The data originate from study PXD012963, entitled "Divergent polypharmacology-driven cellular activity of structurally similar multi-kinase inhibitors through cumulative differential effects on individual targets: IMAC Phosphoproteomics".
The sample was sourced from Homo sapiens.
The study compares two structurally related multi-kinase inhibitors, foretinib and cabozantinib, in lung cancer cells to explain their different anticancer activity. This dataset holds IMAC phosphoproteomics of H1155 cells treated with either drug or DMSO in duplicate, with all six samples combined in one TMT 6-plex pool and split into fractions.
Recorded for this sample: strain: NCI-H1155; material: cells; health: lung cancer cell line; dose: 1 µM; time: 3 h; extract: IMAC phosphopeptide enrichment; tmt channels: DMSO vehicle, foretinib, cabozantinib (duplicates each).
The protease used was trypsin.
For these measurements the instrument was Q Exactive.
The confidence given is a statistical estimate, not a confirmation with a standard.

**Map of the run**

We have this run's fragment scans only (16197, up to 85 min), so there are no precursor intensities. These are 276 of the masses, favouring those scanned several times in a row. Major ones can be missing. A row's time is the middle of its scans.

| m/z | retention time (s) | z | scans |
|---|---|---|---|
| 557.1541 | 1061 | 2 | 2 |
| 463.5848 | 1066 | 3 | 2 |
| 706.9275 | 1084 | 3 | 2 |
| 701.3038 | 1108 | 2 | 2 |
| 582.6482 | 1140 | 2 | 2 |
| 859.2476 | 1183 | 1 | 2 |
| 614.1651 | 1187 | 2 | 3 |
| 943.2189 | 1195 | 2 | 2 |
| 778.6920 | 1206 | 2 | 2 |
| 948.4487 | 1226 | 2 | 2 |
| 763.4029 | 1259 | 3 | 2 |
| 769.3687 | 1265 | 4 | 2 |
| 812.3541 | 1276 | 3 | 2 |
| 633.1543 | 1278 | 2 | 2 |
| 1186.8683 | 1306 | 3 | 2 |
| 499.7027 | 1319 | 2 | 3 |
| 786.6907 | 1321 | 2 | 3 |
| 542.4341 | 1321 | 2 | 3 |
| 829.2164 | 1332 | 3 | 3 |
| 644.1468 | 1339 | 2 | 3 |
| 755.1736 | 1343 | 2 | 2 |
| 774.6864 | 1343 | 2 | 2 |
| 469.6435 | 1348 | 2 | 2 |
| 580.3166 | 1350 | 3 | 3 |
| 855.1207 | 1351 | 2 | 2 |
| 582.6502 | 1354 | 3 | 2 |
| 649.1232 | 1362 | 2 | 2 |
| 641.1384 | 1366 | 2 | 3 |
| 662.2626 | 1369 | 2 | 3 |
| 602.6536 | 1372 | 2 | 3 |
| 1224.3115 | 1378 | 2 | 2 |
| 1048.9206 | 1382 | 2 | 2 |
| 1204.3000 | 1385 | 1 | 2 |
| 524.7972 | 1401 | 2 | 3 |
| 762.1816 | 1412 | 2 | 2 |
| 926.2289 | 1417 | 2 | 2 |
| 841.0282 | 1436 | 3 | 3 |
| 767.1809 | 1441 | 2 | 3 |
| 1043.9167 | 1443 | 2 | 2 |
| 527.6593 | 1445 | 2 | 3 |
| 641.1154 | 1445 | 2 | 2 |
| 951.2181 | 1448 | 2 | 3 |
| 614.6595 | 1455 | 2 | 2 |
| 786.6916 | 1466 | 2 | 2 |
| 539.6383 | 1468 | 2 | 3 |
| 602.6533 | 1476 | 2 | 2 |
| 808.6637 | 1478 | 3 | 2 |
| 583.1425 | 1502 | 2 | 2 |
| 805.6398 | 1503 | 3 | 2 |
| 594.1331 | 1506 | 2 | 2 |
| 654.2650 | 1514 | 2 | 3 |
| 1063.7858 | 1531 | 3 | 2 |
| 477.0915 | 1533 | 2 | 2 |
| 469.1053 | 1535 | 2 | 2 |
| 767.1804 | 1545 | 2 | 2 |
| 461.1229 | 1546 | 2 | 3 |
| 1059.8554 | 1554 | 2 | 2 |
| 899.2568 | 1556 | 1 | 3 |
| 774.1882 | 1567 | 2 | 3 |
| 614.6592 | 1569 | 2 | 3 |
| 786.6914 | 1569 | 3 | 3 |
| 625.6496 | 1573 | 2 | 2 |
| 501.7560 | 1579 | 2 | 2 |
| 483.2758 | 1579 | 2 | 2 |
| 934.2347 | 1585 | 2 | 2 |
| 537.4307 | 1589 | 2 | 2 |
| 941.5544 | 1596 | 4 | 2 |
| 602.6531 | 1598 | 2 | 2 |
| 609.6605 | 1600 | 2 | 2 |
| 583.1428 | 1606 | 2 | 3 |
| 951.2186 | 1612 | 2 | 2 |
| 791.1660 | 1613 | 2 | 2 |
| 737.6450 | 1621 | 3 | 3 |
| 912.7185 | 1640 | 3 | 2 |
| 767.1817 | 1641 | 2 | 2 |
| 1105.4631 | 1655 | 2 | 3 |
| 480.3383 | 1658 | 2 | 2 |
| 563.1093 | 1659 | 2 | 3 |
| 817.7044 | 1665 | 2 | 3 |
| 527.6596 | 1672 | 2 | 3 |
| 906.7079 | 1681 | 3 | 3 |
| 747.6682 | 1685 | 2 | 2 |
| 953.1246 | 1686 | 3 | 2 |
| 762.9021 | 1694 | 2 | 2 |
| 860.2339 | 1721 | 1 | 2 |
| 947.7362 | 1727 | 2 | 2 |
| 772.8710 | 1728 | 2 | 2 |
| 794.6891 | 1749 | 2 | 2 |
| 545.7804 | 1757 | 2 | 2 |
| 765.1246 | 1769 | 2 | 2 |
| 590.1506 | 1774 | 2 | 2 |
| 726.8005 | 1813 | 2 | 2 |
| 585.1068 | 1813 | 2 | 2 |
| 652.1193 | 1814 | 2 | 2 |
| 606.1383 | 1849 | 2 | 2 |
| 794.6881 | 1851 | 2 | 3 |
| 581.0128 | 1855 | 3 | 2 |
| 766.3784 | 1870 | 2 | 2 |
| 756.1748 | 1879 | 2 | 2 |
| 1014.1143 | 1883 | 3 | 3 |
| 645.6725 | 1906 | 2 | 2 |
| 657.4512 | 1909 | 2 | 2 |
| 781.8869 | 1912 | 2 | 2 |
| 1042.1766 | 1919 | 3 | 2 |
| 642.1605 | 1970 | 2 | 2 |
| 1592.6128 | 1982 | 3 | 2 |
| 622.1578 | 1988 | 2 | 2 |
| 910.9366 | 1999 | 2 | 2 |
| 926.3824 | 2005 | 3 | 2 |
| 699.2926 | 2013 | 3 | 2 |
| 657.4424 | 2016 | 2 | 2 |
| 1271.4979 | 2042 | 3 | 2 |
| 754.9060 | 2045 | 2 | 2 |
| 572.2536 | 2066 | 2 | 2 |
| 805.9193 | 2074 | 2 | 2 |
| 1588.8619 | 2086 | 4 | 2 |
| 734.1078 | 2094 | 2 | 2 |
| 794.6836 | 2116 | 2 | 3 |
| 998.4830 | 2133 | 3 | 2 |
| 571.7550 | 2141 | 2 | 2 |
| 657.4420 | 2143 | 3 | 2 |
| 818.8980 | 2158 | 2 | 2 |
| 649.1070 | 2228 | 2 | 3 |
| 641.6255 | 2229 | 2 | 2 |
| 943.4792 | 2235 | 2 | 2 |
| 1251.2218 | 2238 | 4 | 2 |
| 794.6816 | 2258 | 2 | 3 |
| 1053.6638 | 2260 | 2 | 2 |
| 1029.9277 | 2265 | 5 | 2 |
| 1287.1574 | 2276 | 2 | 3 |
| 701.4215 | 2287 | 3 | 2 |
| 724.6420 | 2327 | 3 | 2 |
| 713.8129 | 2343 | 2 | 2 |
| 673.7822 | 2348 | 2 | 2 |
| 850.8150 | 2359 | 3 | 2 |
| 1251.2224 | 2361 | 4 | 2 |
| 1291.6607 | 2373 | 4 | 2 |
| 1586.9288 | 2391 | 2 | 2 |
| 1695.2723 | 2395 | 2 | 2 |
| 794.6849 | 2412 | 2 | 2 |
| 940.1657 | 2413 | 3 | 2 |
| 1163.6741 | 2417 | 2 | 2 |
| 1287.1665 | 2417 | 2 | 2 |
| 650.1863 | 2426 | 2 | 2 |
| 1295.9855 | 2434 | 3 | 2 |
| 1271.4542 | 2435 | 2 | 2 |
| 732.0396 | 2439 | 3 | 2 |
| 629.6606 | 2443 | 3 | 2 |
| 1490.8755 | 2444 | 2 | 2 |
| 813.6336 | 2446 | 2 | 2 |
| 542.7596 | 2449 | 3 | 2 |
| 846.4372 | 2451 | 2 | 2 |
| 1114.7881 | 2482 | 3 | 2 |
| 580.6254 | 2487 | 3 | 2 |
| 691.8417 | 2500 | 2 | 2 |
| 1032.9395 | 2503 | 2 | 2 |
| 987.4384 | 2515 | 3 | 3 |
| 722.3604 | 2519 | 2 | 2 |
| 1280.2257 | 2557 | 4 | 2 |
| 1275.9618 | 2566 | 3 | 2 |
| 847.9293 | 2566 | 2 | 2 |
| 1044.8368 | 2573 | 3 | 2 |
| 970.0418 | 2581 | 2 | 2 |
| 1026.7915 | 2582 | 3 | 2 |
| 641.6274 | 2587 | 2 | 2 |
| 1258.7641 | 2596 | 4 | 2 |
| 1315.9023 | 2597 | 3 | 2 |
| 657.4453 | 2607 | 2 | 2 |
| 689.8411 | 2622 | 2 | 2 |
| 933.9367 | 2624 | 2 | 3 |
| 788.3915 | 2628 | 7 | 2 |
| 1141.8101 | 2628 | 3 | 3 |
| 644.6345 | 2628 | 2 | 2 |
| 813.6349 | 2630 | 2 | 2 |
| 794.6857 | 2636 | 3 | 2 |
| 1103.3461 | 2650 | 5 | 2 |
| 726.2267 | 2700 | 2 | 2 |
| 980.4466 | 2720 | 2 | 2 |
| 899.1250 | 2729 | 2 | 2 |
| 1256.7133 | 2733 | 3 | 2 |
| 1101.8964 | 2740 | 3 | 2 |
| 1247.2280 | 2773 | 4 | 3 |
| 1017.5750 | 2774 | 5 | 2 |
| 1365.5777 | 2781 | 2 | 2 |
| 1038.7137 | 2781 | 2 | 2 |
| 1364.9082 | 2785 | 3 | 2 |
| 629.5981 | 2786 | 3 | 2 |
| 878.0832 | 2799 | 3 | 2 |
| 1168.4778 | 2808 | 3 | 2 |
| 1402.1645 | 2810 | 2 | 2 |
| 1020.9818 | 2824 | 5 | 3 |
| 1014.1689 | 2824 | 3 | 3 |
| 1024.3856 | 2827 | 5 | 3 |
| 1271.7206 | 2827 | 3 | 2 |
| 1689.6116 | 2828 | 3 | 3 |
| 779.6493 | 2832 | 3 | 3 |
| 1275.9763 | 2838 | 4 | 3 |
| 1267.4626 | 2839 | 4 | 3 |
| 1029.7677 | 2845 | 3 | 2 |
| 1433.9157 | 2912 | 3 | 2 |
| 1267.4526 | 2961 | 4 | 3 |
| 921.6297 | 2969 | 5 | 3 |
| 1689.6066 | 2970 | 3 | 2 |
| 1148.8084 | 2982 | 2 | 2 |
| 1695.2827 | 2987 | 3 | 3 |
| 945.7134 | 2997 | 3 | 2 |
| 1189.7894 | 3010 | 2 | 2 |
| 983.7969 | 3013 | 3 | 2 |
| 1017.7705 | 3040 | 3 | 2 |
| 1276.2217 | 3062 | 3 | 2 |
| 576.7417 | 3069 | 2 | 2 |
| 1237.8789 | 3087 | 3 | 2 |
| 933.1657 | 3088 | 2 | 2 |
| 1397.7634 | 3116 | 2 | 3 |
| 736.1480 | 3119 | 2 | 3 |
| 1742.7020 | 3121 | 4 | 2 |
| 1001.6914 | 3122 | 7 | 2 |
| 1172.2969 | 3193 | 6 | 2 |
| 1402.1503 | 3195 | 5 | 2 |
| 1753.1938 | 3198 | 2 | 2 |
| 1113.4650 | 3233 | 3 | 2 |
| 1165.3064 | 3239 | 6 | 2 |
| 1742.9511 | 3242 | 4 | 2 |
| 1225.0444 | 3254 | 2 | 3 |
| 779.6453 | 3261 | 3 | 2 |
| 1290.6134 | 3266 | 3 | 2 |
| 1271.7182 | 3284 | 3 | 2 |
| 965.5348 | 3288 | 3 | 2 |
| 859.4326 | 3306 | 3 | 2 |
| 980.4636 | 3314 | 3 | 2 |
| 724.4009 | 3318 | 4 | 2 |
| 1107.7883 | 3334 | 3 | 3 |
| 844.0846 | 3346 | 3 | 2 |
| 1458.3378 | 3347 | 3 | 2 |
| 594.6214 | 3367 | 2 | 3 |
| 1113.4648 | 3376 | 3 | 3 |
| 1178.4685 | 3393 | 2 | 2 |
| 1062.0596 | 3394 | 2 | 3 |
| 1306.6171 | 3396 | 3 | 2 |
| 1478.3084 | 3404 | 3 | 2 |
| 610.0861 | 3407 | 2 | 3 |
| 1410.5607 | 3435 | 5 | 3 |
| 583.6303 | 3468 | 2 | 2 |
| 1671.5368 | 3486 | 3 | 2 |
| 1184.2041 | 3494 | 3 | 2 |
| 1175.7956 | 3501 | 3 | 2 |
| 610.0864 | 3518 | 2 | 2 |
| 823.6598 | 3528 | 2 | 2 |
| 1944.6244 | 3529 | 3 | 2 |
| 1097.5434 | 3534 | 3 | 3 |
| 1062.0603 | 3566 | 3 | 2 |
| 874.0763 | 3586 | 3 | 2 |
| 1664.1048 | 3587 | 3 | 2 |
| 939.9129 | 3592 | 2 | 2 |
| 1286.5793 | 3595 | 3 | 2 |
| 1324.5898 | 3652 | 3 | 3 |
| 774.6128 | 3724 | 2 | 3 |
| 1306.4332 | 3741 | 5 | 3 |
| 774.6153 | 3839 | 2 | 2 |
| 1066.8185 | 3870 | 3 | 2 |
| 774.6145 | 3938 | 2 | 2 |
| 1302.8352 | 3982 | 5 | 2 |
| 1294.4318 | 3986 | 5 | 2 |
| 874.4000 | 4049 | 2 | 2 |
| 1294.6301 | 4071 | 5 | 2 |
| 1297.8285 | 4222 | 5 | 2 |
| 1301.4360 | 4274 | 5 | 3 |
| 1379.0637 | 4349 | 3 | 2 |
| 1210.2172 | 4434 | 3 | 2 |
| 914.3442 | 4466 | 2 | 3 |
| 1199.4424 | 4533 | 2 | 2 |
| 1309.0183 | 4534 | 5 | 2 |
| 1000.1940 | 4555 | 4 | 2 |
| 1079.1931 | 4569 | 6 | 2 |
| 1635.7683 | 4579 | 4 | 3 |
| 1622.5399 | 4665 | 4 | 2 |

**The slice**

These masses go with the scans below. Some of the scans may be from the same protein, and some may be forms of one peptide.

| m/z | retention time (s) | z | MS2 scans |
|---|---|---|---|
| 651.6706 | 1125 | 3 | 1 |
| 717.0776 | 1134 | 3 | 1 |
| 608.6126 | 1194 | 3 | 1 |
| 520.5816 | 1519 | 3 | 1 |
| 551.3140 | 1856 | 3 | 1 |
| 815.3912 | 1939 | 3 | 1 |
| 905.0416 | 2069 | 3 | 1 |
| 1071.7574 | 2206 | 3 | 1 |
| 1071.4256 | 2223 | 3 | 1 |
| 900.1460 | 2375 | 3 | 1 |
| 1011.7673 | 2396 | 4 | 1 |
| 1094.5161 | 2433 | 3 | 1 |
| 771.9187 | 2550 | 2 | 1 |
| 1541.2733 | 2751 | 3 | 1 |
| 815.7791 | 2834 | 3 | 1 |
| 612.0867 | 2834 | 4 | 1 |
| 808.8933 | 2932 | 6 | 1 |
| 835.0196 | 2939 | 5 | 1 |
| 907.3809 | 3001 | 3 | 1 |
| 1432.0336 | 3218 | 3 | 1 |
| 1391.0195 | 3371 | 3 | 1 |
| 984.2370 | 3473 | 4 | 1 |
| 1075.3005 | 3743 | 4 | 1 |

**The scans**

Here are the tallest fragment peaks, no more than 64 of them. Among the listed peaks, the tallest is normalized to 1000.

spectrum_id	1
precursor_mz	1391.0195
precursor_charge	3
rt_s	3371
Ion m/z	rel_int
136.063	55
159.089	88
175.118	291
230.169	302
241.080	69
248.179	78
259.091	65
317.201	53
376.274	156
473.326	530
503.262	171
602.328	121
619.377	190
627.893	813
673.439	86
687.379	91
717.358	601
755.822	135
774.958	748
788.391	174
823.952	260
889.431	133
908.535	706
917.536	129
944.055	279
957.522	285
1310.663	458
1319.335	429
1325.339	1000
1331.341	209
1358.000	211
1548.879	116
Match: [TMT6plex]-SGEVDATS[Phospho]DQEESVAWALAPAVPQS[Phospho]PLK[TMT6plex]NELRR selected as M+2
Est. probability: 0.70
Other candidates: [TMT6plex]-SGEVDATSDQEES[Phospho]VAWALAPAVPQS[Phospho]PLK[TMT6plex]NELRR selected as M+2 (prob. 0.10); none of these (prob. 0.20)
Protein: Holliday junction recognition protein (HJURP, Q8NCD3), if the peptide is right
Peak assignments under the best match: 175.118 = y1, 687.379 = y5, 627.893 = y8++, 823.952 = y11++, 957.522 = y14++, 317.201 = b1, 503.262 = b3, 602.328 = b4, 717.358 = b5, 788.391 = b6, 889.431 = b7, 619.377 = y8-NH3++, 1548.879 = y11-H3PO4, 774.958 = y11-H3PO4++, 908.535 = y14-H3PO4++, 944.055 = y15-H3PO4++, 241.080 = int. EE-H2O, 259.091 = int. EE, 159.089 = immonium W, 230.169 = whole tag

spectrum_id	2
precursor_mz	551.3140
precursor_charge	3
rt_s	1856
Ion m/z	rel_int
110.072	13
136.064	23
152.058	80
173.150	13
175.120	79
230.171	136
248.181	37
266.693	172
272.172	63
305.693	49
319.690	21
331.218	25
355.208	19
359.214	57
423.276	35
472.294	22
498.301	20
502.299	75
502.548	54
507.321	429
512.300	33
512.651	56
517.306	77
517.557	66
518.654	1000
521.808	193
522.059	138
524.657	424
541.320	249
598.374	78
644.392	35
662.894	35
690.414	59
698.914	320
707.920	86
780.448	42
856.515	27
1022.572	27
Match: [TMT6plex]-ELS[Phospho]PAALEK[TMT6plex]R
Est. probability: 0.99
Protein: Surfeit locus protein 6 (SURF6, O75683)
Peak assignments: 175.120 = y1, 266.693 = y2++, 331.218 = y3++, 423.276 = y5++, 507.321 = y7++, 359.214 = b1, 472.294 = b2, 644.392 = y3-NH3, 598.374 = y9-H3PO4++, 541.320 = b3-H3PO4, 780.448 = b6-H3PO4, 1022.572 = b8-H3PO4, 690.414 = b9-H3PO4++, 518.654 = precursor-H3PO4+++, 230.171 = whole tag

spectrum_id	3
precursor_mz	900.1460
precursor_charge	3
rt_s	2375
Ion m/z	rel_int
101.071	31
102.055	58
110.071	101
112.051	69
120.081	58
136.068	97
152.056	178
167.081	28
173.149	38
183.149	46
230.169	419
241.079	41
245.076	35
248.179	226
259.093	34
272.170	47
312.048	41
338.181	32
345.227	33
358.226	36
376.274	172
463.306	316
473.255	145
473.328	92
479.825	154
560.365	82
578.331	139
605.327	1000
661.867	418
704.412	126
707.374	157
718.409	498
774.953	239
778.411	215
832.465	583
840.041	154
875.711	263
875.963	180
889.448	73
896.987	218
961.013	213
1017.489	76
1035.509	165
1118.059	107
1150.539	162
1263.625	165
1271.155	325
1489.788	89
Match: [TMT6plex]-QDTK[TMT6plex]YDLILDEQAEDSK[TMT6plex]
Est. probability: 0.99
Protein: Peptidyl-prolyl cis-trans isomerase-like 4 (PPIL4, Q8WUA2)
Peak assignments: 376.274 = y1, 463.306 = y2, 578.331 = y3, 707.374 = y4, 778.411 = y5, 1035.509 = y7, 1150.539 = y8, 1263.625 = y9, 1489.788 = y11, 358.226 = b1, 473.255 = b2, 605.327 = b6++, 661.867 = b7++, 718.409 = b8++, 774.953 = b9++, 832.465 = b10++, 896.987 = b11++, 961.013 = b12++, 889.448 = y6-NH3, 245.076 = int. DE, 101.071 = immonium Q, 102.055 = immonium E, 230.169 = whole tag

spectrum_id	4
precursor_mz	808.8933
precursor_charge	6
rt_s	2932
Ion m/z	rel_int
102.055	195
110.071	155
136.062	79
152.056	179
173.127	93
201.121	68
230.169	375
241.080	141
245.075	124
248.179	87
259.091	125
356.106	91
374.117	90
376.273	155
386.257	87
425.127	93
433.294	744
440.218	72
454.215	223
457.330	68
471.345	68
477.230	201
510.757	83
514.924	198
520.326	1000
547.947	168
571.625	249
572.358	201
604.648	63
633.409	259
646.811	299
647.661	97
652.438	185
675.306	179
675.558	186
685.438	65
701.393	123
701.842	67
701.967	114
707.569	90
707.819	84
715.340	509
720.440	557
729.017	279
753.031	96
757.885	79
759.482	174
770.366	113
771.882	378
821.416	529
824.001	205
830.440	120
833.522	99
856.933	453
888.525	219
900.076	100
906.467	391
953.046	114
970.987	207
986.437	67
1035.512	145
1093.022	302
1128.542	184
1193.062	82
Match: [TMT6plex]-C[Carbamidomethyl]GSGPVHIS[Phospho]GQHLVAVEEDAESEDEEEEDVK[TMT6plex]LLSISGK[TMT6plex] selected as M+2
Est. probability: 0.35
Other candidates: [TMT6plex]-C[Carbamidomethyl]GSGPVHISGQHLVAVEEDAES[Phospho]EDEEEEDVK[TMT6plex]LLSISGK[TMT6plex] selected as M+2 (prob. 0.25); [TMT6plex]-C[Carbamidomethyl]GS[Phospho]GPVHISGQHLVAVEEDAESEDEEEEDVK[TMT6plex]LLSISGK[TMT6plex] selected as M+2 (prob. 0.20); [TMT6plex]-C[Carbamidomethyl]GSGPVHISGQ[Deamidated]HLVAVEEDAES[Phospho]EDEEEEDVK[TMT6plex]LLSISGK[TMT6plex] selected as M+1 (prob. 0.05)
Protein: Nucleophosmin (NPM1, P06748)
Peak assignments under the best match: 376.273 = y1, 433.294 = y2, 520.326 = y3, 633.409 = y4, 720.440 = y5, 833.522 = y6, 652.438 = y8++, 701.967 = y9++, 759.482 = y10++, 824.001 = y11++, 888.525 = y12++, 953.046 = y13++, 356.106 = int. EED-H2O, 374.117 = int. EED, 572.358 = int. DVK[TMT6plex], 685.438 = int. DVK[TMT6plex]L, 102.055 = immonium E, 110.071 = immonium H, 230.169 = whole tag

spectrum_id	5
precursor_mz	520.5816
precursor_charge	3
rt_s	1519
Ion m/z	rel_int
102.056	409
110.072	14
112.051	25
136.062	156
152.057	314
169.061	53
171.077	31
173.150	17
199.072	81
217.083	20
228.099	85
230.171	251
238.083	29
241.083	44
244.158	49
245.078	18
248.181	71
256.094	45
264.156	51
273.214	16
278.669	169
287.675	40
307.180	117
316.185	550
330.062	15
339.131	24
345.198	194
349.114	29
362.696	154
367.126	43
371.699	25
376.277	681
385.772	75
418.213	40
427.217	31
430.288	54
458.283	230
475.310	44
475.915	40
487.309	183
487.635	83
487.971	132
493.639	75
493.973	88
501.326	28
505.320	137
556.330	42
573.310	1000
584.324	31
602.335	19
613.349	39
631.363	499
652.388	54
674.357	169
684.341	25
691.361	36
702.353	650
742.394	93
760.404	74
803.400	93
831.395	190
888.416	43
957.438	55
Match: [TMT6plex]-DLDEEGS[Phospho]EK[TMT6plex]
Est. probability: 0.99
Protein: 17S U2 SnRNP complex component HTATSF1 (HTATSF1, O43719)
Peak assignments: 376.277 = y1, 505.320 = y2, 345.198 = b1, 458.283 = b2, 573.310 = b3, 702.353 = b4, 831.395 = b5, 888.416 = b6, 487.309 = y2-H2O, 244.158 = y2-H2O++, 287.675 = y3-H3PO4++, 631.363 = y4-H3PO4, 316.185 = y4-H3PO4++, 760.404 = y5-H3PO4, 684.341 = b4-H2O, 957.438 = b7-H3PO4, 430.288 = a2, 674.357 = a4, 803.400 = a5, 217.083 = int. DE-CO, 245.078 = int. DE, 102.056 = immonium E, 230.171 = whole tag

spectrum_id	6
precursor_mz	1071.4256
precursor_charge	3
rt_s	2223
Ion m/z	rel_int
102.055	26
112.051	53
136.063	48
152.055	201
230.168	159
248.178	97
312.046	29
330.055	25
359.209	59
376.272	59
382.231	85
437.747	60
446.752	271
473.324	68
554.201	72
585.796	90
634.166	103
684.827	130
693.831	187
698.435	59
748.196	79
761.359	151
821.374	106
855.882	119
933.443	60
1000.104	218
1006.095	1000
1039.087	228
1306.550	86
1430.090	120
Match: [TMT6plex]-ETWDTAEEDS[Phospho]GTDS[Phospho]EYDESGK[TMT6plex]SR
Est. probability: 0.35
Other candidates: [TMT6plex]-ETWDTAEEDS[Phospho]GTDSEYDES[Phospho]GK[TMT6plex]SR (prob. 0.15); [TMT6plex]-ETWDTAEEDS[Phospho]GT[Phospho]DSEYDESGK[TMT6plex]SR (prob. 0.15); [TMT6plex]-ETWDTAEEDS[Phospho]GTDSEYDESGK[TMT6plex]S[Phospho]R (prob. 0.10); none of these (prob. 0.25)
Protein: Ubiquitin carboxyl-terminal hydrolase 47 (USP47, Q96K76), if the peptide is right
Peak assignments under the best match: 382.231 = y5++, 446.752 = y6++, 585.796 = y8++, 359.209 = b1, 761.359 = b4, 933.443 = b6, 1306.550 = b9, 437.747 = y6-H2O++, 684.827 = y10-H3PO4++, 821.374 = y13-H3PO4++, 102.055 = immonium E, 230.168 = whole tag

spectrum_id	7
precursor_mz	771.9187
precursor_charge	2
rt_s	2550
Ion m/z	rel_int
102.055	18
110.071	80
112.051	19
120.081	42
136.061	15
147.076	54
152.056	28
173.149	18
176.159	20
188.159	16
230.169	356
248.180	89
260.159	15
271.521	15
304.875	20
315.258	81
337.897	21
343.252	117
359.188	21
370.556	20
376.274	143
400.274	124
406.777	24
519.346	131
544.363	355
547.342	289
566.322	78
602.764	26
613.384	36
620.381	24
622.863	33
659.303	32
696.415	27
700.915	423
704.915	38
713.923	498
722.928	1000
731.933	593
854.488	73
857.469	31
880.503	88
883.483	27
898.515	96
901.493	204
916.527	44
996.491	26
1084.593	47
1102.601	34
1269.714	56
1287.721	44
Match: [TMT6plex]-IGFPSTS[Phospho]PAK[TMT6plex]
Est. probability: 0.80
Other candidates: [TMT6plex]-IGFPS[Phospho]TSPAK[TMT6plex] (prob. 0.10); [TMT6plex]-IGFPST[Phospho]SPAK[TMT6plex] (prob. 0.05)
Protein: CAP-Gly domain-containing linker protein 2 (CLIP2, Q9UDT6)
Peak assignments under the best match: 376.274 = y1, 544.363 = y3, 996.491 = y7, 343.252 = b1, 400.274 = b2, 547.342 = b3, 613.384 = y4-H3PO4, 898.515 = y7-H3PO4, 1102.601 = y9-H3PO4, 901.493 = b7-H3PO4, 315.258 = a1, 519.346 = a3, 722.928 = precursor-H3PO4++, 120.081 = immonium F, 230.169 = whole tag

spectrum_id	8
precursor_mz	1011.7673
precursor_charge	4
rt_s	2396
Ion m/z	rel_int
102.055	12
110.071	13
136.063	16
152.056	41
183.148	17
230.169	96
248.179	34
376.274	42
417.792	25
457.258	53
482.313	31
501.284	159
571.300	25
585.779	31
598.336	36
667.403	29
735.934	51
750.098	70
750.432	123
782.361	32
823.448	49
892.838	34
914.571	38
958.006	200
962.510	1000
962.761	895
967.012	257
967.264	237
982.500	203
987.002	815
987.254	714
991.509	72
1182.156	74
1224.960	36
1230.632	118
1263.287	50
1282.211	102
Match: [TMT6plex]-TGS[Phospho]NIS[Phospho]GASSDISLDEQYK[TMT6plex]HQLEETK[TMT6plex]K[TMT6plex] selected as M+2
Est. probability: 0.25
Other candidates: [TMT6plex]-TGS[Phospho]NISGASS[Phospho]DISLDEQYK[TMT6plex]HQLEETK[TMT6plex]K[TMT6plex] selected as M+2 (prob. 0.20); [TMT6plex]-TGS[Phospho]NISGAS[Phospho]SDISLDEQYK[TMT6plex]HQLEETK[TMT6plex]K[TMT6plex] selected as M+2 (prob. 0.20); [TMT6plex]-T[Phospho]GSNIS[Phospho]GASSDISLDEQYK[TMT6plex]HQLEETK[TMT6plex]K[TMT6plex] selected as M+2 (prob. 0.05); none of these (prob. 0.30)
Protein: Oxysterol-binding protein 1 (OSBP, P22059), if the peptide is right
Peak assignments under the best match: 376.274 = y1, 417.792 = y3++, 482.313 = y4++, 667.403 = y7++, 735.934 = y8++, 750.098 = y12+++, 1182.156 = y13++, 1282.211 = y15++, 892.838 = y16+++, 782.361 = b5, 457.258 = b3-H3PO4, 571.300 = b4-H3PO4, 102.055 = immonium E, 110.071 = immonium H, 230.169 = whole tag, 750.432 = y12+++ isotope

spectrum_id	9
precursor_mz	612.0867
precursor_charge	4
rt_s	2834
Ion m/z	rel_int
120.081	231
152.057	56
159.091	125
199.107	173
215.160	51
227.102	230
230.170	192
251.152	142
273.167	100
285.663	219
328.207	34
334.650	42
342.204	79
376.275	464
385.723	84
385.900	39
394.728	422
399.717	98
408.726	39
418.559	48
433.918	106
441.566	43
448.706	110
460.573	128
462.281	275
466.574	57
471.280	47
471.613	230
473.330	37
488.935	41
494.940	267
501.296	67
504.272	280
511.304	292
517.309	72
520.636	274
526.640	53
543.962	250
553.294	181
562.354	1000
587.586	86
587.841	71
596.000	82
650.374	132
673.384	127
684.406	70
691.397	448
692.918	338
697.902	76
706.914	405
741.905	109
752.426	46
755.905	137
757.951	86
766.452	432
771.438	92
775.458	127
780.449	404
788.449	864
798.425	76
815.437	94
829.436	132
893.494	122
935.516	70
Match: [TMT6plex]-RDS[Phospho]LDK[TMT6plex]SGLFPEWK[TMT6plex]
Est. probability: 0.99
Protein: Synaptotagmin-like protein 4 (SYTL4, Q96C24)
Peak assignments: 376.275 = y1, 562.354 = y2, 691.397 = y3, 788.449 = y4, 394.728 = y4++, 935.516 = y5, 775.458 = y9++, 517.309 = y9+++, 501.296 = b2, 251.152 = b2++, 334.650 = b3++, 448.706 = b5++, 418.559 = b6+++, 466.574 = b8+++, 755.905 = b9++, 504.272 = b9+++, 829.436 = b10++, 553.294 = b10+++, 273.167 = y2-NH3++, 673.384 = y3-H2O, 385.723 = y4-H2O++, 766.452 = y9-H2O++, 285.663 = b3-H3PO4++, 342.204 = b4-H3PO4++, 798.425 = b5-H3PO4, 399.717 = b5-H3PO4++, 650.374 = b8-H3PO4++, 706.914 = b9-H3PO4++, 780.449 = b10-H3PO4++, 893.494 = b12-H3PO4++, 587.586 = precursor-H3PO4++++, 199.107 = int. PE-CO, 227.102 = int. PE, 120.081 = immonium F, 159.091 = immonium W, 230.170 = whole tag, 587.841 = precursor-H3PO4++++ isotope

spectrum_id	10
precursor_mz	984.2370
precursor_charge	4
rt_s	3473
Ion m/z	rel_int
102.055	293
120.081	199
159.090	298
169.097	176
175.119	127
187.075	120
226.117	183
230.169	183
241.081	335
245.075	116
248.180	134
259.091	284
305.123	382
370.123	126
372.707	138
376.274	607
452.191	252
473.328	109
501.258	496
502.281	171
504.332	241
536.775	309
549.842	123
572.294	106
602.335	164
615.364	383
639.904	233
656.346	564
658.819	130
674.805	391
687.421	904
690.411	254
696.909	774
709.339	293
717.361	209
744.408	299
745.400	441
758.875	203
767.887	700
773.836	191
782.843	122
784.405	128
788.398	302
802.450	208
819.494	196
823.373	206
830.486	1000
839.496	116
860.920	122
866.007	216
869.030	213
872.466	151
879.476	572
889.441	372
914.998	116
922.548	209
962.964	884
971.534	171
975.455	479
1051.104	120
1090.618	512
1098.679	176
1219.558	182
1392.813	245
Match: [TMT6plex]-SGEVDATSDQEESVAWALAPAVPQS[Phospho]PLK[TMT6plex]NELR selected as M+1
Est. probability: 0.90
Protein: Holliday junction recognition protein (HJURP, Q8NCD3)
Peak assignments: 175.119 = y1, 1098.679 = y7, 549.842 = y7++, 879.476 = y13++, 914.998 = y14++, 971.534 = y15++, 602.335 = b4, 717.361 = b5, 788.398 = b6, 889.441 = b7, 1219.558 = b10, 1392.813 = y10-H3PO4, 696.909 = y10-H3PO4++, 830.486 = y13-H3PO4++, 866.007 = y14-H3PO4++, 922.548 = y15-H3PO4++, 1051.104 = y17-H3PO4++, 102.055 = immonium E, 159.090 = immonium W, 230.169 = whole tag

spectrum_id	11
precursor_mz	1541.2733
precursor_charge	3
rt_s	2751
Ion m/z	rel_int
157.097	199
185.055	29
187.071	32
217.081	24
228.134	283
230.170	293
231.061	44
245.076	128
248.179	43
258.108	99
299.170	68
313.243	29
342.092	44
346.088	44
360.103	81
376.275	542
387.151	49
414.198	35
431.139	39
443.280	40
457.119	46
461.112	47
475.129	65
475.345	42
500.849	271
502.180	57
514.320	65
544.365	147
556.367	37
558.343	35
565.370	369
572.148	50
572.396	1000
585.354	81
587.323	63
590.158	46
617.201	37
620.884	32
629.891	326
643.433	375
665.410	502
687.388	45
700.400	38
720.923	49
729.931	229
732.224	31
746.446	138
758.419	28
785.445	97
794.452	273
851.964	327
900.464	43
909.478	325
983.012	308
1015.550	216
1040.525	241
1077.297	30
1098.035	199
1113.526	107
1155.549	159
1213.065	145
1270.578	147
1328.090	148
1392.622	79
Match: [TMT6plex]-ADEDDDDDDEEDDDEDDDDDDFDDEEAEEK[TMT6plex]APVK[TMT6plex]
Est. probability: 0.99
Protein: Nucleophosmin (NPM1, P06748)
Peak assignments: 376.275 = y1, 475.345 = y2, 572.396 = y3, 643.433 = y4, 500.849 = y5++, 565.370 = y6++, 629.891 = y7++, 665.410 = y8++, 729.931 = y9++, 794.452 = y10++, 851.964 = y11++, 909.478 = y12++, 983.012 = y13++, 1040.525 = y14++, 1098.035 = y15++, 1155.549 = y16++, 1213.065 = y17++, 1270.578 = y18++, 1328.090 = y19++, 1392.622 = y20++, 556.367 = y6-H2O++, 620.884 = y7-H2O++, 720.923 = y9-H2O++, 785.445 = y10-H2O++, 217.081 = int. DE-CO, 231.061 = int. DD, 245.076 = int. DE, 342.092 = int. DED-H2O, 346.088 = int. DDD, 360.103 = int. DED, 461.112 = int. DDDD, 475.129 = int. DEDD, 558.343 = int. EK[TMT6plex]A, 687.388 = int. AEEK[TMT6plex], 230.170 = whole tag

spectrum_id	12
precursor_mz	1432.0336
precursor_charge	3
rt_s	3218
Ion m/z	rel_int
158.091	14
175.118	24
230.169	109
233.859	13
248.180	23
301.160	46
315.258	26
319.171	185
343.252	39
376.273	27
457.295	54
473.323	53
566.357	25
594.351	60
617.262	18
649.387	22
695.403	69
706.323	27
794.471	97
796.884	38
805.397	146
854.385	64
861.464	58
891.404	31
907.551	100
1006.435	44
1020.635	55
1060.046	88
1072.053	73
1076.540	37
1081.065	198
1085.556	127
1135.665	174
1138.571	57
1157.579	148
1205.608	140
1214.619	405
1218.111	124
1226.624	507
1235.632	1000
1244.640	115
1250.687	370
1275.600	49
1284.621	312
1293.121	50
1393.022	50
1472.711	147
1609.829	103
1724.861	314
Match: [TMT6plex]-INHTVILDDPFDDPPDLLIPDRS[Phospho]PEPTREQLDSGR selected as M+2
Est. probability: 0.80
Other candidates: [TMT6plex]-INHTVILDDPFDDPPDLLIPDRSPEPT[Phospho]REQLDSGR selected as M+2 (prob. 0.10); none of these (prob. 0.10)
Protein: Peptidyl-prolyl cis-trans isomerase-like 4 (PPIL4, Q8WUA2)
Peak assignments under the best match: 175.118 = y1, 319.171 = y3, 854.385 = y14++, 1284.621 = y22++, 343.252 = b1, 457.295 = b2, 594.351 = b3, 695.403 = b4, 794.471 = b5, 907.551 = b6, 1020.635 = b7, 1135.665 = b8, 1250.687 = b9, 1609.829 = b12, 1724.861 = b13, 158.091 = y1-NH3, 301.160 = y3-H2O, 805.397 = y14-H3PO4++, 1081.065 = y19-H3PO4++, 1138.571 = y20-H3PO4++, 1235.632 = y22-H3PO4++, 1472.711 = y26-H3PO4++, 315.258 = a1, 566.357 = a3, 649.387 = int. PPDLLI, 230.169 = whole tag

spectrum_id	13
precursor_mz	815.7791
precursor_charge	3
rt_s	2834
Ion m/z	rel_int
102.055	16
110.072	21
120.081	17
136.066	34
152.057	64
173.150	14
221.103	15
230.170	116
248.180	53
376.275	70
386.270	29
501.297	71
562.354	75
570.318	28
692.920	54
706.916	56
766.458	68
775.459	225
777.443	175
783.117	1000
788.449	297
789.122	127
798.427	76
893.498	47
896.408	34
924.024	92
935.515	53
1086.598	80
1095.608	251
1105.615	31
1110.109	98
Same neutral mass as scan 9, in a different charge state and at about the same time. Recurring here: that scan's b2, y1, y2, y4, y5 and y9++.
Match: [TMT6plex]-RDS[Phospho]LDK[TMT6plex]SGLFPEWK[TMT6plex]
Est. probability: 0.99
Protein: Synaptotagmin-like protein 4 (SYTL4, Q96C24)
Peak assignments: 376.275 = y1, 562.354 = y2, 788.449 = y4, 935.515 = y5, 1105.615 = y7, 775.459 = y9++, 386.270 = b1, 501.297 = b2, 896.408 = b5, 766.458 = y9-H2O++, 924.024 = y12-H3PO4++, 570.318 = b3-H3PO4, 798.427 = b5-H3PO4, 706.916 = b9-H3PO4++, 893.498 = b12-H3PO4++, 783.117 = precursor-H3PO4+++, 102.055 = immonium E, 120.081 = immonium F, 230.170 = whole tag

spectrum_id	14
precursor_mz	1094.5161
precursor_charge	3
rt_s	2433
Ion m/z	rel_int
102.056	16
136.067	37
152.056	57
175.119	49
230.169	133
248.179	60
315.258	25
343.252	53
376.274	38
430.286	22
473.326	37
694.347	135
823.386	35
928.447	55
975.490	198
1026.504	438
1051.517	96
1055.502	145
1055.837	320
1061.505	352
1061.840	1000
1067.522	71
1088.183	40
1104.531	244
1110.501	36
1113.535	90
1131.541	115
Match: [TMT6plex]-LSQSSQDSS[Phospho]PVRNLQSFGTEEPAYSTR selected as M+1
Est. probability: 0.85
Other candidates: none of these (prob. 0.15)
Protein: Histone acetyltransferase KAT7 (KAT7, O95251)
Peak assignments: 175.119 = y1, 694.347 = y6, 823.386 = y7, 1110.501 = y10, 928.447 = y16++, 1026.504 = y18++, 343.252 = b1, 430.286 = b2, 975.490 = b7, 1104.531 = y20-H3PO4++, 1131.541 = b9-H3PO4, 315.258 = a1, 1088.183 = precursor-H2O+++, 102.056 = immonium E, 230.169 = whole tag

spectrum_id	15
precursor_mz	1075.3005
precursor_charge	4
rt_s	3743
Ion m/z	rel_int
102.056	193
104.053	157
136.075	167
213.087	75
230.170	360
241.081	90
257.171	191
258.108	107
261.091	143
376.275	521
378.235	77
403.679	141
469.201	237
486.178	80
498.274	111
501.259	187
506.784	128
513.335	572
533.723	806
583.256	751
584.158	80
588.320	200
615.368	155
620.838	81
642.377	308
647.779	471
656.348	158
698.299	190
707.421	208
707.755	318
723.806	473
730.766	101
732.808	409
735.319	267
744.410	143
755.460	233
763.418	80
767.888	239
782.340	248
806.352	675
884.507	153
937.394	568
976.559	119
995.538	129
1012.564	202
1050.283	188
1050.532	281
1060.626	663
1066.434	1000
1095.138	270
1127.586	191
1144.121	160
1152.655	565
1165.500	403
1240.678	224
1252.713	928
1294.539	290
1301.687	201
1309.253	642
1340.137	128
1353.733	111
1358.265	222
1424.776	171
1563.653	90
Match: [TMT6plex]-EC[Carbamidomethyl]SEAMEVETSVISIDS[Phospho]PQK[TMT6plex]LAILDQELEHK[TMT6plex] selected as M+2
Est. probability: 0.98
Protein: TP53-binding protein 1 (TP53BP1, Q12888)
Peak assignments: 376.275 = y1, 513.335 = y2, 257.171 = y2++, 642.377 = y3, 755.460 = y4, 378.235 = y4++, 884.507 = y5, 1012.564 = y6, 506.784 = y6++, 1127.586 = y7, 1240.678 = y8, 620.838 = y8++, 1424.776 = y10, 1060.626 = y14++, 707.421 = y14+++, 1144.121 = y15++, 1301.687 = y18++, 735.319 = b4, 806.352 = b5, 937.394 = b6, 1066.434 = b7, 1165.500 = b8, 1294.539 = b9, 995.538 = y6-NH3, 498.274 = y6-NH3++, 1095.138 = y15-H3PO4++, 1152.655 = y16-H3PO4++, 1252.713 = y18-H3PO4++, 1309.253 = y19-H3PO4++, 258.108 = int. QE, 261.091 = int. ME, 102.056 = immonium E, 104.053 = immonium M, 230.170 = whole tag, 707.755 = y14+++ isotope

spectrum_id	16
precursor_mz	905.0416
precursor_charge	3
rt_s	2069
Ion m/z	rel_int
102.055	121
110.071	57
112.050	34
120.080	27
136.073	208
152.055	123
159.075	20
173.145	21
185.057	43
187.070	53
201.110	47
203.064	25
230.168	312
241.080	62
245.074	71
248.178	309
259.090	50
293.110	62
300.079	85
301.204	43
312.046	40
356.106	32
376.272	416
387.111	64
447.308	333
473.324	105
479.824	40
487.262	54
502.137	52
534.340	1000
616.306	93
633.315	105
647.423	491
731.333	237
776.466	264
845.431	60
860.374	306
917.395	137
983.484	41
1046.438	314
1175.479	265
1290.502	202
Match: [TMT6plex]-AGEEDEGEEDSDS[Phospho]DYEISAK[TMT6plex]
Est. probability: 0.65
Other candidates: [TMT6plex]-AGEEDEGEEDS[Phospho]DSDYEISAK[TMT6plex] (prob. 0.25); [TMT6plex]-AGEEDEGEEDSDSDY[Phospho]EISAK[TMT6plex] (prob. 0.05)
Protein: NBAS subunit of NRZ tethering complex (NBAS, A2RRP1)
Peak assignments under the best match: 376.272 = y1, 447.308 = y2, 534.340 = y3, 647.423 = y4, 776.466 = y5, 301.204 = b1, 487.262 = b3, 616.306 = b4, 731.333 = b5, 860.374 = b6, 917.395 = b7, 1046.438 = b8, 1175.479 = b9, 1290.502 = b10, 159.075 = int. SA, 187.070 = int. GE, 203.064 = int. DS, 241.080 = int. EE-H2O, 245.074 = int. ED, 259.090 = int. EE, 293.110 = int. YE, 102.055 = immonium E, 136.073 = immonium Y, 230.168 = whole tag

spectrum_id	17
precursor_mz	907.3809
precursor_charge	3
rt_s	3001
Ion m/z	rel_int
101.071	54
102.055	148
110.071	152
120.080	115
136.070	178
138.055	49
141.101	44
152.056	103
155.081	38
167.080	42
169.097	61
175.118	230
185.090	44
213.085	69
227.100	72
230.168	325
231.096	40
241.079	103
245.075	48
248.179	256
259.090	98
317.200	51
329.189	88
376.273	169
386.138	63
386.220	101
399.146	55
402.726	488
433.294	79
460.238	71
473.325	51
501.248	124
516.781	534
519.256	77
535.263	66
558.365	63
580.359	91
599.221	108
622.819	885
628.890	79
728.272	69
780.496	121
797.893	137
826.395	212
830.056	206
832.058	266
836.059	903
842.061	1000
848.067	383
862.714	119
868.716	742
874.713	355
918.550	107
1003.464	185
Match: [TMT6plex]-SS[Phospho]DEENGPPSS[Phospho]PDLDRIAASMR
Est. probability: 0.80
Other candidates: [TMT6plex]-SS[Phospho]DEENGPPS[Phospho]SPDLDRIAASMR (prob. 0.15); [TMT6plex]-S[Phospho]SDEENGPPSS[Phospho]PDLDRIAASMR (prob. 0.05)
Protein: Proline-rich AKT1 substrate 1 (AKT1S1, Q96B36)
Peak assignments under the best match: 175.118 = y1, 535.263 = y5, 402.726 = y7++, 460.238 = y8++, 516.781 = y9++, 622.819 = y11++, 317.200 = b1, 599.221 = b3, 797.893 = y15-H3PO4++, 386.220 = b2-H3PO4, 501.248 = b3-H3PO4, 874.713 = precursor-H3PO4+++, 102.055 = immonium E, 230.168 = whole tag

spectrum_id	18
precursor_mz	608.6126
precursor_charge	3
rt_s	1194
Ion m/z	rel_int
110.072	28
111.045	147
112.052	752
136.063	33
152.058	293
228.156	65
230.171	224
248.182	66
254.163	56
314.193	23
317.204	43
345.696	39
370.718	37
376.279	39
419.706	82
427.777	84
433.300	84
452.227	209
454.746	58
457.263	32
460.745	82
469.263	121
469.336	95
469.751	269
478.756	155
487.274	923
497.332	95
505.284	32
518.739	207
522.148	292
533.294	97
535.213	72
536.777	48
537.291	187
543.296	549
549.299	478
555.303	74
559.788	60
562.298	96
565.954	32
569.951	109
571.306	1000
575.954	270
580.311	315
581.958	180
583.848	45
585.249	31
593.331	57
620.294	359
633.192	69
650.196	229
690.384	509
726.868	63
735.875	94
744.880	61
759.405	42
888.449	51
Match: [TMT6plex]-SST[Phospho]PRES[Phospho]PC[Carbamidomethyl]GK[TMT6plex]
Est. probability: 0.95
Protein: E3 SUMO-protein ligase RanBP2 (RANBP2, P49792) (or a close relative)
Peak assignments: 376.279 = y1, 433.300 = y2, 593.331 = y3, 690.384 = y4, 345.696 = y4++, 620.294 = y8++, 317.204 = b1, 585.249 = b3, 419.706 = b5++, 759.405 = y5-H3PO4, 888.449 = y6-H3PO4, 571.306 = y8-H3PO4++, 487.274 = b3-H3PO4, 370.718 = b5-H3PO4++, 518.739 = b7-H3PO4++, 575.954 = precursor-H3PO4+++, 230.171 = whole tag

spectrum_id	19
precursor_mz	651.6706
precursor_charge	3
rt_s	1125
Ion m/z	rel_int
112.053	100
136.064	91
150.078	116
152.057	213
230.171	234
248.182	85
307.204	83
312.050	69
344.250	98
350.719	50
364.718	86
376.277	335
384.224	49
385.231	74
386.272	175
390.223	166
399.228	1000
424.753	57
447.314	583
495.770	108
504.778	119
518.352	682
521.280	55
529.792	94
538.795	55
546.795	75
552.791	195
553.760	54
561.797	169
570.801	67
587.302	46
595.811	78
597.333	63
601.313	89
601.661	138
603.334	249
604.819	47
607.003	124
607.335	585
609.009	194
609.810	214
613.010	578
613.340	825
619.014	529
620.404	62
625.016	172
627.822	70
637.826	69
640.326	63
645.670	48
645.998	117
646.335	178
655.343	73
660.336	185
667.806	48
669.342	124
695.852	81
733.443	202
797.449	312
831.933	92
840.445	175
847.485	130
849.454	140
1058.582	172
Match: [TMT6plex]-RPSASS[Phospho]PNNNTAAK[TMT6plex]
Est. probability: 0.95
Protein: Lysine-specific demethylase PHF2 (PHF2, O75151)
Peak assignments: 376.277 = y1, 447.314 = y2, 518.352 = y3, 733.443 = y5, 847.485 = y6, 1058.582 = y8, 529.792 = y8++, 386.272 = b1, 364.718 = b5++, 553.760 = b8++, 667.806 = b10++, 521.280 = y8-NH3++, 797.449 = b6-H3PO4, 399.228 = b6-H3PO4++, 504.778 = b8-H3PO4++, 561.797 = b9-H3PO4++, 669.342 = b11-H3PO4++, 619.014 = precursor-H3PO4+++, 645.670 = precursor-H2O+++, 645.998 = precursor-NH3+++, 230.171 = whole tag, 646.335 = precursor-NH3+++ isotope

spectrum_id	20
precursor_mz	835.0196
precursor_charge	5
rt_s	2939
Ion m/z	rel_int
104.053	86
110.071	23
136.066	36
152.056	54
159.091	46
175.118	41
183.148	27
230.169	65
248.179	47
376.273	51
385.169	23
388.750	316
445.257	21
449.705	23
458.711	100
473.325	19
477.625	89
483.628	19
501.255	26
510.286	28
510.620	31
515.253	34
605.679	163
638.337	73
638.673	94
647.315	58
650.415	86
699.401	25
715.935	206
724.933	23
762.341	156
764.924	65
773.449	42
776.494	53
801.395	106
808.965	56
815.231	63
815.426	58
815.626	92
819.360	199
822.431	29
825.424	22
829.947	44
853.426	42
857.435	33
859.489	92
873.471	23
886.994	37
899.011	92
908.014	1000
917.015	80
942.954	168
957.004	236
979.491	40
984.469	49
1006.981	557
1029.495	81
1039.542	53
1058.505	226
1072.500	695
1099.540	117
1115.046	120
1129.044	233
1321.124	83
Match: [TMT6plex]-SQSDDGPIMWVRPGEQMIPTADMPK[TMT6plex]S[Phospho]PFK[TMT6plex]R selected as M+2
Est. probability: 0.99
Protein: Lysine-specific demethylase 9 (RSBN1, Q5VWQ0)
Peak assignments: 175.118 = y1, 776.494 = y4, 388.750 = y4++, 699.401 = y7++, 764.924 = y8++, 510.286 = y8+++, 822.431 = y9++, 957.004 = y12++, 638.337 = y12+++, 445.257 = b2, 647.315 = b4, 762.341 = b5, 819.360 = b6, 1029.495 = b8, 801.395 = b12++, 942.954 = b15++, 1006.981 = b16++, 1072.500 = b17++, 1129.044 = b18++, 1321.124 = b22++, 650.415 = y7-H3PO4++, 715.935 = y8-H3PO4++, 773.449 = y9-H3PO4++, 808.965 = y10-H3PO4++, 859.489 = y11-H3PO4++, 908.014 = y12-H3PO4++, 385.169 = int. PTAD, 104.053 = immonium M, 159.091 = immonium W, 230.169 = whole tag, 510.620 = y8+++ isotope, 638.673 = y12+++ isotope

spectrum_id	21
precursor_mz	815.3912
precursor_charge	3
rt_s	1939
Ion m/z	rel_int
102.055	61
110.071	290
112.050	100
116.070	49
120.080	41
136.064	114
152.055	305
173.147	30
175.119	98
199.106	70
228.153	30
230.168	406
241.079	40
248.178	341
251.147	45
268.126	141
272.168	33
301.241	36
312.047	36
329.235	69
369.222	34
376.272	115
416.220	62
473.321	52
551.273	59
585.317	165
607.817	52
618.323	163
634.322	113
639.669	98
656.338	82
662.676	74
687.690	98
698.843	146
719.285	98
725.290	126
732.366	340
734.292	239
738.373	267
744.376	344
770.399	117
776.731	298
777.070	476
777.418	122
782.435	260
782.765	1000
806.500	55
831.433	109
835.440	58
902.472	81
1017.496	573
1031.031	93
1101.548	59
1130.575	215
Match: [TMT6plex]-VSSDNVADLHEK[TMT6plex]YSGST[Phospho]P
Est. probability: 0.60
Other candidates: [TMT6plex]-VSSDNVADLHEK[TMT6plex]YSGS[Phospho]TP (prob. 0.30); [TMT6plex]-VSSDNVADLHEK[TMT6plex]YS[Phospho]GSTP (prob. 0.10)
Protein: Proteasome subunit beta type-5 (PSMB5, P28074)
Peak assignments under the best match: 116.070 = y1, 329.235 = b1, 618.323 = b4, 732.366 = b5, 831.433 = b6, 902.472 = b7, 1017.496 = b8, 1130.575 = b9, 634.322 = b10++, 698.843 = b11++, 1031.031 = b15++, 199.106 = y2-H3PO4, 301.241 = a1, 102.055 = immonium E, 110.071 = immonium H, 230.168 = whole tag

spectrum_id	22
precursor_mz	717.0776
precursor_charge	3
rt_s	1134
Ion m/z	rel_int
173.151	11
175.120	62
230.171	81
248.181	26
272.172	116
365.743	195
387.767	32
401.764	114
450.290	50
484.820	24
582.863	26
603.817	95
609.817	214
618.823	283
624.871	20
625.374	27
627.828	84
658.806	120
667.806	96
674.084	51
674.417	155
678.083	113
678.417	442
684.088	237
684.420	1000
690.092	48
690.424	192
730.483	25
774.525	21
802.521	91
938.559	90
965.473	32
Match: [TMT6plex]-SK[TMT6plex]QPPPASS[Phospho]PTK[TMT6plex]R selected as M+1
Est. probability: 0.60
Other candidates: [TMT6plex]-SK[TMT6plex]QPPPAS[Phospho]SPTK[TMT6plex]R selected as M+1 (prob. 0.10); none of these (prob. 0.30)
Protein: Beta/gamma crystallin domain-containing protein 1 (CRYBG1, Q9Y4K1), if the peptide is right
Peak assignments under the best match: 175.120 = y1, 730.483 = y4, 365.743 = y4++, 802.521 = b3, 401.764 = b3++, 450.290 = b4++, 582.863 = b7++, 624.871 = y10-H3PO4++, 774.525 = a3, 684.088 = precursor-H3PO4+++, 230.171 = whole tag, 625.374 = y10-H3PO4++ isotope, 684.420 = precursor-H3PO4+++ isotope

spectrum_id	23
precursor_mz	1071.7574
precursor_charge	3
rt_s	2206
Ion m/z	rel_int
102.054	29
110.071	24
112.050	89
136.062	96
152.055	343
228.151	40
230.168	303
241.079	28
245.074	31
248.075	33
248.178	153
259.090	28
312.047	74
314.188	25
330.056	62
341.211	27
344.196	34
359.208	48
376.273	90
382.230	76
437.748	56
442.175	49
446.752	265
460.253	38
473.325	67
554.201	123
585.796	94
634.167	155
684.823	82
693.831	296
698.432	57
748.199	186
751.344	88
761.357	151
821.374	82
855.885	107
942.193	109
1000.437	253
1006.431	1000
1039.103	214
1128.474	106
Match: [TMT6plex]-ETWDTAEEDS[Phospho]GT[Phospho]DSEYDESGK[TMT6plex]SR selected as M+1
Est. probability: 0.25
Other candidates: [TMT6plex]-ETWDTAEEDS[Phospho]GTDS[Phospho]EYDESGK[TMT6plex]SR selected as M+1 (prob. 0.15); [TMT6plex]-ETWDT[Phospho]AEEDSGT[Phospho]DSEYDESGK[TMT6plex]SR selected as M+1 (prob. 0.10); [TMT6plex]-ETWDTAEEDS[Phospho]GTDSEYDES[Phospho]GK[TMT6plex]SR selected as M+1 (prob. 0.05); none of these (prob. 0.45)
Protein: Ubiquitin carboxyl-terminal hydrolase 47 (USP47, Q96K76), if the peptide is right
Peak assignments under the best match: 382.230 = y5++, 446.752 = y6++, 585.796 = y8++, 693.831 = y10++, 751.344 = y11++, 359.208 = b1, 460.253 = b2, 761.357 = b4, 437.748 = y6-H2O++, 684.823 = y10-H2O++, 821.374 = y13-H3PO4++, 102.054 = immonium E, 230.168 = whole tag

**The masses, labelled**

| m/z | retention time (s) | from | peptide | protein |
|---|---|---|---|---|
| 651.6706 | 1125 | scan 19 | [TMT6plex]-RPSASS[Phospho]PNNNTAAK[TMT6plex] | PHF2 |
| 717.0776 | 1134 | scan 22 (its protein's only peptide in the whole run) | [TMT6plex]-SK[TMT6plex]QPPPASS[Phospho]PTK[TMT6plex]R selected as M+1 (uncertain) | CRYBG1, if the peptide is right (rests on one peptide) |
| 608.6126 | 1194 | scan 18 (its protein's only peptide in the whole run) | [TMT6plex]-SST[Phospho]PRES[Phospho]PC[Carbamidomethyl]GK[TMT6plex] | RANBP2 (or a close relative) (rests on one peptide) |
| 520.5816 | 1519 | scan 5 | [TMT6plex]-DLDEEGS[Phospho]EK[TMT6plex] | HTATSF1 |
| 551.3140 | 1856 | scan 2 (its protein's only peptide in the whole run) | [TMT6plex]-ELS[Phospho]PAALEK[TMT6plex]R | SURF6 (rests on one peptide) |
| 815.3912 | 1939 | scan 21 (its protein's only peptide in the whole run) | [TMT6plex]-VSSDNVADLHEK[TMT6plex]YSGST[Phospho]P (site uncertain) | PSMB5 (rests on one peptide) |
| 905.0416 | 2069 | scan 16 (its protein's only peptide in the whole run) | [TMT6plex]-AGEEDEGEEDSDS[Phospho]DYEISAK[TMT6plex] (site uncertain) | NBAS (rests on one peptide) |
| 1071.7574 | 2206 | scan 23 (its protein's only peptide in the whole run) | [TMT6plex]-ETWDTAEEDS[Phospho]GT[Phospho]DSEYDESGK[TMT6plex]SR selected as M+1 (only a guess) | USP47, if the peptide is right (rests on one peptide) |
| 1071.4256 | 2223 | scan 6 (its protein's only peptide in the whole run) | [TMT6plex]-ETWDTAEEDS[Phospho]GTDS[Phospho]EYDESGK[TMT6plex]SR (only a guess) | USP47, if the peptide is right (rests on one peptide) |
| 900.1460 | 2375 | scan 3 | [TMT6plex]-QDTK[TMT6plex]YDLILDEQAEDSK[TMT6plex] | PPIL4 |
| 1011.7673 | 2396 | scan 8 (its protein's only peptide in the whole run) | [TMT6plex]-TGS[Phospho]NIS[Phospho]GASSDISLDEQYK[TMT6plex]HQLEETK[TMT6plex]K[TMT6plex] selected as M+2 (only a guess) | OSBP, if the peptide is right (rests on one peptide) |
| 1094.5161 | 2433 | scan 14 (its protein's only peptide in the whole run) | [TMT6plex]-LSQSSQDSS[Phospho]PVRNLQSFGTEEPAYSTR selected as M+1 | KAT7 (rests on one peptide) |
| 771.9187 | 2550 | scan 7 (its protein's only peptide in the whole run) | [TMT6plex]-IGFPSTS[Phospho]PAK[TMT6plex] (site uncertain) | CLIP2 (rests on one peptide) |
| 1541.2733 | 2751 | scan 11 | [TMT6plex]-ADEDDDDDDEEDDDEDDDDDDFDDEEAEEK[TMT6plex]APVK[TMT6plex] | NPM1 |
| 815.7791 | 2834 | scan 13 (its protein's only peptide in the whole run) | [TMT6plex]-RDS[Phospho]LDK[TMT6plex]SGLFPEWK[TMT6plex] | SYTL4 (rests on one peptide) |
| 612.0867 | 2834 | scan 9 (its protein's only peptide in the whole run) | [TMT6plex]-RDS[Phospho]LDK[TMT6plex]SGLFPEWK[TMT6plex] | SYTL4 (rests on one peptide) |
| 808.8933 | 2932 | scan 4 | [TMT6plex]-C[Carbamidomethyl]GSGPVHIS[Phospho]GQHLVAVEEDAESEDEEEEDVK[TMT6plex]LLSISGK[TMT6plex] selected as M+2 (modification uncertain) | NPM1 |
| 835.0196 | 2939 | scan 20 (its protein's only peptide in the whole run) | [TMT6plex]-SQSDDGPIMWVRPGEQMIPTADMPK[TMT6plex]S[Phospho]PFK[TMT6plex]R selected as M+2 | RSBN1 (rests on one peptide) |
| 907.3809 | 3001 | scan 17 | [TMT6plex]-SS[Phospho]DEENGPPSS[Phospho]PDLDRIAASMR (site uncertain) | AKT1S1 |
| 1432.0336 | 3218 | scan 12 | [TMT6plex]-INHTVILDDPFDDPPDLLIPDRS[Phospho]PEPTREQLDSGR selected as M+2 (site uncertain) | PPIL4 |
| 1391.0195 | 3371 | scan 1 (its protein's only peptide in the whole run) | [TMT6plex]-SGEVDATS[Phospho]DQEESVAWALAPAVPQS[Phospho]PLK[TMT6plex]NELRR selected as M+2 (uncertain) | HJURP, if the peptide is right (rests on one peptide) |
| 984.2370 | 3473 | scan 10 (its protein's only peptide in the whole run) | [TMT6plex]-SGEVDATSDQEESVAWALAPAVPQS[Phospho]PLK[TMT6plex]NELR selected as M+1 | HJURP (rests on one peptide) |
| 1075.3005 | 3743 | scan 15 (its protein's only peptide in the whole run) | [TMT6plex]-EC[Carbamidomethyl]SEAMEVETSVISIDS[Phospho]PQK[TMT6plex]LAILDQELEHK[TMT6plex] selected as M+2 | TP53BP1 (rests on one peptide) |

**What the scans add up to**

- Scans 3 and 12: 2 peptides of Peptidyl-prolyl cis-trans isomerase-like 4 (PPIL4, Q8WUA2). These scans cover residues 156-190 and 359-375 of its 492 residues.
- Scans 4 and 11: 2 peptides of Nucleophosmin (NPM1, P06748). These scans cover residues 104-141 and 160-193 of its 294 residues.